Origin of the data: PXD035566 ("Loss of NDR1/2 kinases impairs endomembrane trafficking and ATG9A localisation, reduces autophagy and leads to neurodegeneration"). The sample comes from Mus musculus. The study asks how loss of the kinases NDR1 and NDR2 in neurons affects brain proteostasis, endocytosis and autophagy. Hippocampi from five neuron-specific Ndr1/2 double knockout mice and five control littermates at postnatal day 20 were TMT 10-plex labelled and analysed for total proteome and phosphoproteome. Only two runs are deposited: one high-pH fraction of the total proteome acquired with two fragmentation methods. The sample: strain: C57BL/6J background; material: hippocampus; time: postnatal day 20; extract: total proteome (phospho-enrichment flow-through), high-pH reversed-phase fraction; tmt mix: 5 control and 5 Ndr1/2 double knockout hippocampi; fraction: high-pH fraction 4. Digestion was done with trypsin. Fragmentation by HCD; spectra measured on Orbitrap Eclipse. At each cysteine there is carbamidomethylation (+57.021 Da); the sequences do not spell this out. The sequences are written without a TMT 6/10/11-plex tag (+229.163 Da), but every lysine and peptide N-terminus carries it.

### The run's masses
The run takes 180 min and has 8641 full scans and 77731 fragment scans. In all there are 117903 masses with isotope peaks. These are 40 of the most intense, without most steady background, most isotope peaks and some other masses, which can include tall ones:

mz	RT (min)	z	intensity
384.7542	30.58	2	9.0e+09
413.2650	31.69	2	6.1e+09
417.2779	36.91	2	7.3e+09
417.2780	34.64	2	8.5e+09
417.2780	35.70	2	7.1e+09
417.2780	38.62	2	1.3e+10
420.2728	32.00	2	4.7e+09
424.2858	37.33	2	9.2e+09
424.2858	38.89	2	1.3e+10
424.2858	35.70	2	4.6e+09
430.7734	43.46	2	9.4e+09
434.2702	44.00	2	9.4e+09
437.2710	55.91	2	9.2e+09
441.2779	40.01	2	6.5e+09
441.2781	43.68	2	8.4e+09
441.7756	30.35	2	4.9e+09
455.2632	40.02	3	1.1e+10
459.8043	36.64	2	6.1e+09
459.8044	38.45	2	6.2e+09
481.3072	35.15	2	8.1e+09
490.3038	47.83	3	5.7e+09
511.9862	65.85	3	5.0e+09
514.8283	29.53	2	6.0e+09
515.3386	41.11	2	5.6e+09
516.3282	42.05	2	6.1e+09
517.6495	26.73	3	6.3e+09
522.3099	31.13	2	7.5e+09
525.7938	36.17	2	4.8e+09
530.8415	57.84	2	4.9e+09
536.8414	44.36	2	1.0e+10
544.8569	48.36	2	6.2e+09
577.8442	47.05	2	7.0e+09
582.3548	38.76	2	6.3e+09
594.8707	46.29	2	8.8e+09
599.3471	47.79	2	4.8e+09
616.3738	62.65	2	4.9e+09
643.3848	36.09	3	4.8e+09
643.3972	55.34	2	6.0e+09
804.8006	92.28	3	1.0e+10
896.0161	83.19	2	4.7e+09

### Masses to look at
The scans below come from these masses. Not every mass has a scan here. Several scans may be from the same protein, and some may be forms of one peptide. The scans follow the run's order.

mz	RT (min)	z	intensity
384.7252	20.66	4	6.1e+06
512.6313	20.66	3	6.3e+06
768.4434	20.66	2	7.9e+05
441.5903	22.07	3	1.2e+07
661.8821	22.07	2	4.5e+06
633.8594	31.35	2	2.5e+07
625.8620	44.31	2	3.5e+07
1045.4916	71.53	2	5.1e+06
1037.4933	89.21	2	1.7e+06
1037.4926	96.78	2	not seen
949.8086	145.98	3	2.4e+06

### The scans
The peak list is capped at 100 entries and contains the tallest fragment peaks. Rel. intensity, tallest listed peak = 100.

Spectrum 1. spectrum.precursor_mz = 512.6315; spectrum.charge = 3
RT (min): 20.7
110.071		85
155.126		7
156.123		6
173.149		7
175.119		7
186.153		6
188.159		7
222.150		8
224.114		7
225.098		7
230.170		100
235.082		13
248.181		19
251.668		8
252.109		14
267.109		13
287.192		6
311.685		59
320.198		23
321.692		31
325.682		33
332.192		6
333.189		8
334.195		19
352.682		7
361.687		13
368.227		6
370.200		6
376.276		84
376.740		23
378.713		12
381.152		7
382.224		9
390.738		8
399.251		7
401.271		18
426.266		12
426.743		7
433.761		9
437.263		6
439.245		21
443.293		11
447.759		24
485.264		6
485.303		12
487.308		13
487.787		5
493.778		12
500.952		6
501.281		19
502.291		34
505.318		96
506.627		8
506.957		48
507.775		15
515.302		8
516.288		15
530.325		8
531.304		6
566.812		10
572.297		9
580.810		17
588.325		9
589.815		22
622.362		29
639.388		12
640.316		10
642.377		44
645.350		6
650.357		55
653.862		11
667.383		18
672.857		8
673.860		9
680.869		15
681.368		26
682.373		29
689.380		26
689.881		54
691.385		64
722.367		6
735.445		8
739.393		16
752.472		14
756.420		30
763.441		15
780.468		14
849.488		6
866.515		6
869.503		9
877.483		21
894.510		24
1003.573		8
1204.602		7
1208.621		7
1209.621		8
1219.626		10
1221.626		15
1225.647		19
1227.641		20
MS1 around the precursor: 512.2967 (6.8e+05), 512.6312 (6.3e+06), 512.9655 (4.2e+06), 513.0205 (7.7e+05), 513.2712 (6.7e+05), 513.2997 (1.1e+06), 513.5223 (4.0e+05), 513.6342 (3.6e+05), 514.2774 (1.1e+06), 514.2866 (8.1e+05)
Peptide: GRSHLNHEK, 0.99
From: NADP-dependent malic enzyme, mitochondrial (Me3, Q8BMF3)
Explained peaks:
* 376.276 = y1
* 505.318 = y2
* 642.377 = y3
* 321.692 = y3^2
* 756.420 = y4
* 378.713 = y4^2
* 869.503 = y5
* 287.192 = b1
* 443.293 = b2
* 222.150 = b2^2
* 530.325 = b3
* 667.383 = b4
* 334.195 = b4^2
* 780.468 = b5
* 390.738 = b5^2
* 894.510 = b6
* 447.759 = b6^2
* 516.288 = b7^2
* 580.810 = b8^2
* 487.308 = y2-H2O
* 739.393 = y4-NH3
* 370.200 = y4-NH3^2
* 426.743 = y5-NH3^2
* 426.266 = b2-NH3
* 650.357 = b4-NH3
* 325.682 = b4-NH3^2
* 763.441 = b5-NH3
* 382.224 = b5-NH3^2
* 877.483 = b6-NH3
* 439.245 = b6-NH3^2
* 507.775 = b7-NH3^2
* 572.297 = b8-NH3^2
* 639.388 = a4
* 752.472 = a5
* 866.515 = a6
* 506.627 = parent-H2O^3
* 506.957 = parent-NH3^3
* 224.114 = int(NH-CO)
* 225.098 = int(SH)
* 252.109 = int(NH)
* 267.109 = int(HE)
* 381.152 = int(NHE)
* 110.071 = imm(H)
* 230.170 = whole tag

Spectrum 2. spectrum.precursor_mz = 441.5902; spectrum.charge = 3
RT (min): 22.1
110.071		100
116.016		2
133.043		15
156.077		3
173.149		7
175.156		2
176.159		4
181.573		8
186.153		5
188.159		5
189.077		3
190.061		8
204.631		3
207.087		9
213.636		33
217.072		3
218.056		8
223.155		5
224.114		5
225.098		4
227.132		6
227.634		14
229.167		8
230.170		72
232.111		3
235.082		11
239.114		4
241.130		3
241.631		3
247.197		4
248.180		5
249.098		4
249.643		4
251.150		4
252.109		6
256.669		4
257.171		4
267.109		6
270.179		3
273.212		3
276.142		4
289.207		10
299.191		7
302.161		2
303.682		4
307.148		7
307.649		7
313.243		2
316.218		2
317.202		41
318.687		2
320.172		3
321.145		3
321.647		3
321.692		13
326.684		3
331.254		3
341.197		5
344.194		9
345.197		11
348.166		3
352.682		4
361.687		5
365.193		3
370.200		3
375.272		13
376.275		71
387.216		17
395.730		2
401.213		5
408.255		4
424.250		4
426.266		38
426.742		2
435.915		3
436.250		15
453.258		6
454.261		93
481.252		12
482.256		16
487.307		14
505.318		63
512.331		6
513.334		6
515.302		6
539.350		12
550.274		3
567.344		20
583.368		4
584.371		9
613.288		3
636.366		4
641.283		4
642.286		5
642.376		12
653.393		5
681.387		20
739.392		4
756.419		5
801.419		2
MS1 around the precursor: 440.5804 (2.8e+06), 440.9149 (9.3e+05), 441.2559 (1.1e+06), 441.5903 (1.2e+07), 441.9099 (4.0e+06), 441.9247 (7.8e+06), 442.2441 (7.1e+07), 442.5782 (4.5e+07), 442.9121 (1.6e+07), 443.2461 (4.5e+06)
Compared with scan 1, the neutral mass is about 213.12 Da lighter. Shared peaks include scan 1's y1, y2, y3, y3^2 and y4. Moved by the same mass, divided by the ion's charge: that scan's b3 to 317.202 (b1 here), b4 to 454.261 (b2 here), b4^2 to 227.634 (b2^2 here), b5 to 567.344 (b3 here), b6 to 681.387 (b4 here).
Peptide: SHLNHEK, 0.99
From: NADP-dependent malic enzyme, mitochondrial (Me3, Q8BMF3)
Explained peaks:
* 376.275 = y1
* 505.318 = y2
* 642.376 = y3
* 321.692 = y3^2
* 756.419 = y4
* 317.202 = b1
* 454.261 = b2
* 227.634 = b2^2
* 567.344 = b3
* 681.387 = b4
* 341.197 = b4^2
* 487.307 = y2-H2O
* 739.392 = y4-NH3
* 370.200 = y4-NH3^2
* 426.742 = y5-NH3^2
* 436.250 = b2-H2O
* 801.419 = b5-NH3
* 401.213 = b5-NH3^2
* 289.207 = a1
* 426.266 = a2
* 539.350 = a3
* 653.393 = a4
* 435.915 = parent-NH3^3
* 223.155 = int(HL-CO)
* 224.114 = int(NH-CO)
* 239.114 = int(HE-CO)
* 249.098 = int(HE-H2O)
* 251.150 = int(HL)
* 252.109 = int(NH)
* 267.109 = int(HE)
* 365.193 = int(HLN)
* 110.071 = imm(H)
* 230.170 = whole tag

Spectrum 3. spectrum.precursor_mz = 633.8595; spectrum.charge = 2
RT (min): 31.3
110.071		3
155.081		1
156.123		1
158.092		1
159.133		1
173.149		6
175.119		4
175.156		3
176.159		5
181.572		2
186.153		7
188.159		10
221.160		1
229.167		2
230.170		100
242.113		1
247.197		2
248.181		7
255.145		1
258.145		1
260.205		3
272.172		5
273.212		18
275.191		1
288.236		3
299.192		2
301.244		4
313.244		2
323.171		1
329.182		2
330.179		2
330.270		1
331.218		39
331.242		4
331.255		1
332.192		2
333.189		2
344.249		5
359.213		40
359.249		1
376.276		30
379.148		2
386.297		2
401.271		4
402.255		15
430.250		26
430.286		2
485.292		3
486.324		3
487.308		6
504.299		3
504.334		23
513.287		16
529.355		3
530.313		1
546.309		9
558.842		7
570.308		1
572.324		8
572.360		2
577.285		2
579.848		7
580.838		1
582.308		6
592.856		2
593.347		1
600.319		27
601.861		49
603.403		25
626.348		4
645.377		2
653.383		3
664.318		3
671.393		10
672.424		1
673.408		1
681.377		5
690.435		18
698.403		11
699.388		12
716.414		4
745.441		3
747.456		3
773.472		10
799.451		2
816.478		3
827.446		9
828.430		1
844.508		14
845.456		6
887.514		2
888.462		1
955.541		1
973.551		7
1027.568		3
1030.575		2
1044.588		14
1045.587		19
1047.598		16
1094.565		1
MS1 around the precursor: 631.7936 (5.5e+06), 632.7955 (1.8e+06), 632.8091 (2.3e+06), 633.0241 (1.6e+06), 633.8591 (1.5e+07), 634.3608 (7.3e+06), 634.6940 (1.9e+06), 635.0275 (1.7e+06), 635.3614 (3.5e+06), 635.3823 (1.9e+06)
Peptide: EAM(ox)SVQK, 0.99
From: NADP-dependent malic enzyme, mitochondrial (Me3, Q8BMF3)
Explained peaks:
* 376.276 = y1
* 504.334 = y2
* 603.403 = y3
* 690.435 = y4
* 359.213 = b1
* 430.250 = b2
* 577.285 = b3
* 664.318 = b4
* 359.249 = y1-NH3
* 486.324 = y2-H2O
* 487.308 = y2-NH3
* 672.424 = y4-H2O
* 673.408 = y4-NH3
* 773.472 = y5-CH4SO
* 844.508 = y6-CH4SO
* 513.287 = b3-CH4SO
* 600.319 = b4-CH4SO
* 699.388 = b5-CH4SO
* 827.446 = b6-CH4SO
* 331.218 = a1
* 402.255 = a2
* 601.861 = parent-CH4SO^2
* 230.170 = whole tag

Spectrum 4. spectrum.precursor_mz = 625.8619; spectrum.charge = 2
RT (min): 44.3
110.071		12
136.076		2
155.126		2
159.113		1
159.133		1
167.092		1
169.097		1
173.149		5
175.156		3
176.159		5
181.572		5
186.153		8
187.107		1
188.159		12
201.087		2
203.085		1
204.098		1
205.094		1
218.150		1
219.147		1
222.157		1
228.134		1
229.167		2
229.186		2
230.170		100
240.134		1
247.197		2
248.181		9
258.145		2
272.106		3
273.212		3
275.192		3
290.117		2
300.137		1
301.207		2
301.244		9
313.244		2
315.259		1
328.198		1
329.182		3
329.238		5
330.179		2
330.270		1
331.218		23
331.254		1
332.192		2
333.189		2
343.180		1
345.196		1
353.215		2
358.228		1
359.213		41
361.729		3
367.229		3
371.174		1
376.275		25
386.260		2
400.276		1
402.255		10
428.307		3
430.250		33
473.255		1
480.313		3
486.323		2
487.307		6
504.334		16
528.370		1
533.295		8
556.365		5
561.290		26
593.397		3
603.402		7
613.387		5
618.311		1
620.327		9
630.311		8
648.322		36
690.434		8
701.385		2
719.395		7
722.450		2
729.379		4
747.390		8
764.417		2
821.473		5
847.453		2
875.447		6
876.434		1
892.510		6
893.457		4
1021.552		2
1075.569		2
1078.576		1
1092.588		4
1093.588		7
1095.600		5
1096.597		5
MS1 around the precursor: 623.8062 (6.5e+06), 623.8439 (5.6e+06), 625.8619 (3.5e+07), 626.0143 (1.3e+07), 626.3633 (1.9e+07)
Relative to scan 3, this peptide measures about 16.00 Da lighter. The peaks in common include that scan's b1, b2, y1, y2, y3 and y4. Moved by the same mass: scan 3's b3 to 561.290, b4 to 648.322.
Peptide: EAMSVQK, 0.99
From: NADP-dependent malic enzyme, mitochondrial (Me3, Q8BMF3)
Explained peaks:
* 376.275 = y1
* 504.334 = y2
* 603.402 = y3
* 690.434 = y4
* 821.473 = y5
* 892.510 = y6
* 359.213 = b1
* 430.250 = b2
* 561.290 = b3
* 648.322 = b4
* 747.390 = b5
* 875.447 = b6
* 486.323 = y2-H2O
* 487.307 = y2-NH3
* 630.311 = b4-H2O
* 729.379 = b5-H2O
* 331.218 = a1
* 402.255 = a2
* 533.295 = a3
* 620.327 = a4
* 719.395 = a5
* 847.453 = a6
* 159.113 = int(SV-CO)
* 169.097 = int(SV-H2O)
* 187.107 = int(SV)
* 203.085 = int(AM)
* 228.134 = int(VQ)
* 272.106 = int(AMS-H2O)
* 290.117 = int(AMS)
* 230.170 = whole tag

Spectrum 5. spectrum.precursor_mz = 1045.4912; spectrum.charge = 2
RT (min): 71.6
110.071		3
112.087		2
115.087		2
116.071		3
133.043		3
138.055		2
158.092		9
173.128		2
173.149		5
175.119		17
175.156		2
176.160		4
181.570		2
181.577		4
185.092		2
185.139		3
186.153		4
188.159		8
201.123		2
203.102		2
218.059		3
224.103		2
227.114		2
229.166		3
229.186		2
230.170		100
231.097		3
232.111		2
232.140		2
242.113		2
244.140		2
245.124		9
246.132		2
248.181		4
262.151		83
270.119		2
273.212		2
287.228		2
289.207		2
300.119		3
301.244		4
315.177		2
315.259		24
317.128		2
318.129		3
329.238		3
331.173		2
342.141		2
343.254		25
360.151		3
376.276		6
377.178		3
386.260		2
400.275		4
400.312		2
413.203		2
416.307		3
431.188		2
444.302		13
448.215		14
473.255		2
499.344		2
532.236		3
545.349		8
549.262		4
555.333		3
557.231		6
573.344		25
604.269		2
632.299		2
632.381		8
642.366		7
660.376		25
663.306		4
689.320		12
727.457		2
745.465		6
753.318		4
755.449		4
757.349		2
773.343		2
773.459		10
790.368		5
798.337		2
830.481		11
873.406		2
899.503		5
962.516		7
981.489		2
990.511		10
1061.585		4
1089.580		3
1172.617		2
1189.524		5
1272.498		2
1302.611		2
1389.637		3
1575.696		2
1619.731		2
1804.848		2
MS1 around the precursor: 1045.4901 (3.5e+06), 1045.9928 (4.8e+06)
Peptide: ITESIGCVM(ox)TGM(ox)TADSR, 0.99
From: Proteasome subunit alpha type-6 (Psma6, Q9QUM9)
Explained peaks:
* 175.119 = y1
* 262.151 = y2
* 377.178 = y3
* 448.215 = y4
* 549.262 = y5
* 753.318 = y7
* 343.254 = b1
* 444.302 = b2
* 573.344 = b3
* 660.376 = b4
* 773.459 = b5
* 830.481 = b6
* 990.511 = b7
* 1089.580 = b8
* 158.092 = y1-NH3
* 244.140 = y2-H2O
* 245.124 = y2-NH3
* 360.151 = y3-NH3
* 431.188 = y4-NH3
* 532.236 = y5-NH3
* 632.299 = y6-CH4SO
* 689.320 = y7-CH4SO
* 790.368 = y8-CH4SO
* 555.333 = b3-H2O
* 642.366 = b4-H2O
* 755.449 = b5-H2O
* 1172.617 = b9-CH4SO
* 315.259 = a1
* 416.307 = a2
* 545.349 = a3
* 632.381 = a4
* 745.465 = a5
* 962.516 = a7
* 1061.585 = a8
* 173.128 = int(SI-CO)
* 201.123 = int(SI)
* 203.102 = int(TE-CO)
* 218.059 = int(GC)
* 231.097 = int(TE)
* 300.119 = int(TES-H2O)
* 317.128 = int(GCV)
* 318.129 = int(TES)
* 112.087 = imm(R-NH3)
* 133.043 = imm(C(cam))
* 230.170 = whole tag

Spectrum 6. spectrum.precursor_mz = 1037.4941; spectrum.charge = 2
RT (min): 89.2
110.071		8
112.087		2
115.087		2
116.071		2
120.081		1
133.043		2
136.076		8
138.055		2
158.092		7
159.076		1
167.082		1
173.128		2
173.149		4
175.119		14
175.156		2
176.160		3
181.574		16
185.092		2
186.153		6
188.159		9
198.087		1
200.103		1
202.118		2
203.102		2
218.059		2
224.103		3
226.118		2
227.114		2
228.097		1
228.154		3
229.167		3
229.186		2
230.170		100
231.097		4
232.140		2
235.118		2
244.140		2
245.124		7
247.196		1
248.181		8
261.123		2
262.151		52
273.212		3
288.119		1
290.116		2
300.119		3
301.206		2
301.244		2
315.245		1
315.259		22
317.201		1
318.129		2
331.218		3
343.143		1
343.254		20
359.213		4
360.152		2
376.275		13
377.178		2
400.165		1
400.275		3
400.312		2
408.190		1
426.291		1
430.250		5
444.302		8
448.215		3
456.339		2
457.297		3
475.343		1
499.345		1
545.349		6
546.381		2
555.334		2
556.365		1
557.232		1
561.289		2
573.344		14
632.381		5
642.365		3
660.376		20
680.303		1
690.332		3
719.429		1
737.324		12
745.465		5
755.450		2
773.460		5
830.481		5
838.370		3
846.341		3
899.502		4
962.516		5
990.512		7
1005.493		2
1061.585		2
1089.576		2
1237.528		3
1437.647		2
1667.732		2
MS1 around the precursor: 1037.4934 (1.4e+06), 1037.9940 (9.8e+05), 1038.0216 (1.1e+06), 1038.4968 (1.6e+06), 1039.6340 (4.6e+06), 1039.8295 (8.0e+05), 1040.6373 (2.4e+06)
Against scan 5, the neutral mass is about 15.99 Da lighter. Recurring here: scan 5's b5, b6, b7, b8, y1, y2, y3 and y4. Shifted by that mass: that scan's y7 to 737.324.
Peptide: ITESIGCVM(ox)TGMTADSR, 0.99
From: Proteasome subunit alpha type-6 (Psma6, Q9QUM9)
Explained peaks:
* 175.119 = y1
* 262.151 = y2
* 377.178 = y3
* 448.215 = y4
* 680.303 = y6
* 737.324 = y7
* 838.370 = y8
* 343.254 = b1
* 444.302 = b2
* 573.344 = b3
* 660.376 = b4
* 773.460 = b5
* 830.481 = b6
* 990.512 = b7
* 1089.576 = b8
* 158.092 = y1-NH3
* 244.140 = y2-H2O
* 245.124 = y2-NH3
* 360.152 = y3-NH3
* 1237.528 = y12-CH4SO
* 1437.647 = y14-CH4SO
* 1667.732 = y16-CH4SO
* 426.291 = b2-H2O
* 555.334 = b3-H2O
* 642.365 = b4-H2O
* 755.450 = b5-H2O
* 315.259 = a1
* 545.349 = a3
* 632.381 = a4
* 745.465 = a5
* 962.516 = a7
* 1061.585 = a8
* 1005.493 = parent-CH4SO^2
* 159.076 = int(TG)
* 203.102 = int(TE-CO)
* 218.059 = int(GC)
* 231.097 = int(TE)
* 288.119 = int(TAD)
* 290.116 = int(TGM)
* 300.119 = int(TES-H2O)
* 318.129 = int(TES)
* 112.087 = imm(R-NH3)
* 133.043 = imm(C(cam))
* 230.170 = whole tag

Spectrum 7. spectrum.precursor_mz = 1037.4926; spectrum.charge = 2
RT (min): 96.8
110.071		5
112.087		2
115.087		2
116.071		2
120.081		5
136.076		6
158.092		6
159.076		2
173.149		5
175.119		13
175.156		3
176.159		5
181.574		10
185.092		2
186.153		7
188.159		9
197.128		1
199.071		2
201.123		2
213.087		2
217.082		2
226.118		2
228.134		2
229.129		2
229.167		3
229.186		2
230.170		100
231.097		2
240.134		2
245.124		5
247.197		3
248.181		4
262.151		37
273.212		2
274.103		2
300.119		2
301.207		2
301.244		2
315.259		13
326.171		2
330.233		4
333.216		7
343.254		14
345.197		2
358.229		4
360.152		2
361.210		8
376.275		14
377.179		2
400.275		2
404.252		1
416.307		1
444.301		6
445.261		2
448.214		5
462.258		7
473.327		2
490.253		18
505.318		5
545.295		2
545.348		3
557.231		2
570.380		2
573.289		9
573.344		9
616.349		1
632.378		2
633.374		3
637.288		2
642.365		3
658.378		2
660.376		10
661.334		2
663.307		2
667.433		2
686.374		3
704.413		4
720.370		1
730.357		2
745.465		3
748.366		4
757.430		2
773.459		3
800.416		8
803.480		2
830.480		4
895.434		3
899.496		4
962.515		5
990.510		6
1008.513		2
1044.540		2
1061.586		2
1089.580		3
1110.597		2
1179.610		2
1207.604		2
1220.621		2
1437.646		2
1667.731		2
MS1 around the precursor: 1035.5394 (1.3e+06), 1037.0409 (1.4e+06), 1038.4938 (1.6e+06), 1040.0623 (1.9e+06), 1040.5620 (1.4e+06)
The same precursor as scan 6, but 8 min later. A modification may sit on another residue here, which would move the fragments between the two sites. Shared peaks include that scan's b5, b6, b7, b8, y1, y2, y3 and y4.
Peptide: ITESIGCVMTGM(ox)TADSR, 0.90; else ITESIGCVM(ox)TGMTADSR, 0.10
From: Proteasome subunit alpha type-6 (Psma6, Q9QUM9)
Explained peaks (best match):
* 175.119 = y1
* 262.151 = y2
* 377.179 = y3
* 448.214 = y4
* 343.254 = b1
* 444.301 = b2
* 573.344 = b3
* 660.376 = b4
* 773.459 = b5
* 830.480 = b6
* 990.510 = b7
* 1089.580 = b8
* 1220.621 = b9
* 158.092 = y1-NH3
* 245.124 = y2-NH3
* 360.152 = y3-NH3
* 1437.646 = y14-CH4SO
* 1667.731 = y16-CH4SO
* 642.365 = b4-H2O
* 315.259 = a1
* 416.307 = a2
* 545.348 = a3
* 632.378 = a4
* 745.465 = a5
* 962.515 = a7
* 1061.586 = a8
* 274.103 = int(ADS)
* 112.087 = imm(R-NH3)
* 230.170 = whole tag

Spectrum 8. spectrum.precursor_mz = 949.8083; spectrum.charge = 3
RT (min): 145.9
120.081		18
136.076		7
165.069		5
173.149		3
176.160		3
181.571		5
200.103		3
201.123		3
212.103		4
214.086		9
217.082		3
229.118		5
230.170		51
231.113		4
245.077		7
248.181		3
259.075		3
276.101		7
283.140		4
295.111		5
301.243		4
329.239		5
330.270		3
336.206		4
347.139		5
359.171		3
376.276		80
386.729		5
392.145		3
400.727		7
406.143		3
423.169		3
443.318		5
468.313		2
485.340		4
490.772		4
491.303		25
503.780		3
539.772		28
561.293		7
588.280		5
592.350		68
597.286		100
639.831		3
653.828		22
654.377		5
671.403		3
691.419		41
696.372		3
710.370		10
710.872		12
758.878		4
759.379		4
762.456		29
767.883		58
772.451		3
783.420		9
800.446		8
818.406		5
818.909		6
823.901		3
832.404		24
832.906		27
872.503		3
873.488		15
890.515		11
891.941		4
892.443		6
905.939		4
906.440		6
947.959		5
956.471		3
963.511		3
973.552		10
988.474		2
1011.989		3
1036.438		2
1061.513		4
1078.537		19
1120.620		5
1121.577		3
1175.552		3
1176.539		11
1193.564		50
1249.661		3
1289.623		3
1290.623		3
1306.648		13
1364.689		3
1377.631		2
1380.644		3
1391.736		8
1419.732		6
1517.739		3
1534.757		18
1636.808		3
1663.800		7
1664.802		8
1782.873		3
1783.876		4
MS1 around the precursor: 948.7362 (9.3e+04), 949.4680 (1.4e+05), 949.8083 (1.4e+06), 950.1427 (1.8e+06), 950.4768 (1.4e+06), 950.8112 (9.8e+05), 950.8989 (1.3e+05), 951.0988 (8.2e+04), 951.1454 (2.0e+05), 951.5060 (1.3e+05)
Peptide: VRGEEYDDLLDEFM(ox)QAVTDK, 0.99
From: NADP-dependent malic enzyme, mitochondrial (Me3, Q8BMF3)
Explained peaks:
* 376.276 = y1
* 491.303 = y2
* 592.350 = y3
* 691.419 = y4
* 762.456 = y5
* 890.515 = y6
* 329.239 = b1
* 485.340 = b2
* 671.403 = b4
* 336.206 = b4^2
* 800.446 = b5
* 400.727 = b5^2
* 963.511 = b6
* 1078.537 = b7
* 539.772 = b7^2
* 1193.564 = b8
* 597.286 = b8^2
* 1306.648 = b9
* 653.828 = b9^2
* 1419.732 = b10
* 710.370 = b10^2
* 1534.757 = b11
* 767.883 = b11^2
* 1663.800 = b12
* 832.404 = b12^2
* 905.939 = b13^2
* 872.503 = y6-H2O
* 873.488 = y6-NH3
* 973.552 = y7-CH4SO
* 1120.620 = y8-CH4SO
* 1249.661 = y9-CH4SO
* 1364.689 = y10-CH4SO
* 468.313 = b2-NH3
* 654.377 = b4-NH3
* 783.420 = b5-NH3
* 1061.513 = b7-NH3
* 1175.552 = b8-H2O
* 1176.539 = b8-NH3
* 588.280 = b8-H2O^2
* 1289.623 = b9-NH3
* 1517.739 = b11-NH3
* 758.878 = b11-H2O^2
* 301.243 = a1
* 772.451 = a5
* 1391.736 = a10
* 200.103 = int(QA)
* 201.123 = int(VT)
* 217.082 = int(TD)
* 229.118 = int(DL)
* 245.077 = int(DE)
* 276.101 = int(M(ox)Q)
* 295.111 = int(FM(ox))
* 347.139 = int(M(ox)QA)
* 392.145 = int(DEF)
* 423.169 = int(FM(ox)Q)
* 120.081 = imm(F)
* 136.076 = imm(Y)
* 230.170 = whole tag
* 710.872 = b10^2+i
* 759.379 = b11-H2O^2+i
* 832.906 = b12^2+i
* 906.440 = b13^2+i
* 1290.623 = b9-NH3+i
* 1664.802 = b12+i

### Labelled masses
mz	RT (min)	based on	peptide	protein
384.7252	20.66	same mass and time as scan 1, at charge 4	GRSHLNHEK	Me3
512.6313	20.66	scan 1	GRSHLNHEK	Me3
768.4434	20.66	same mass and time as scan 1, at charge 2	GRSHLNHEK	Me3
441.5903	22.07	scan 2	SHLNHEK	Me3
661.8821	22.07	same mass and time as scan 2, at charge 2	SHLNHEK	Me3
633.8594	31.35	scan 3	EAM(ox)SVQK	Me3
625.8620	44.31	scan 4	EAMSVQK	Me3
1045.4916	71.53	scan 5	ITESIGCVM(ox)TGM(ox)TADSR	Psma6
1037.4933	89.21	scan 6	ITESIGCVM(ox)TGMTADSR	Psma6
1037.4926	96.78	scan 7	ITESIGCVMTGM(ox)TADSR (site uncertain)	Psma6
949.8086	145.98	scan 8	VRGEEYDDLLDEFM(ox)QAVTDK	Me3

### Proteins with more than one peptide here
- Scans 1, 2, 3, 4 and 8: 4 peptides of NADP-dependent malic enzyme, mitochondrial (Me3, Q8BMF3). These scans cover residues 251-270, 378-386 and 597-603 of its 604 residues.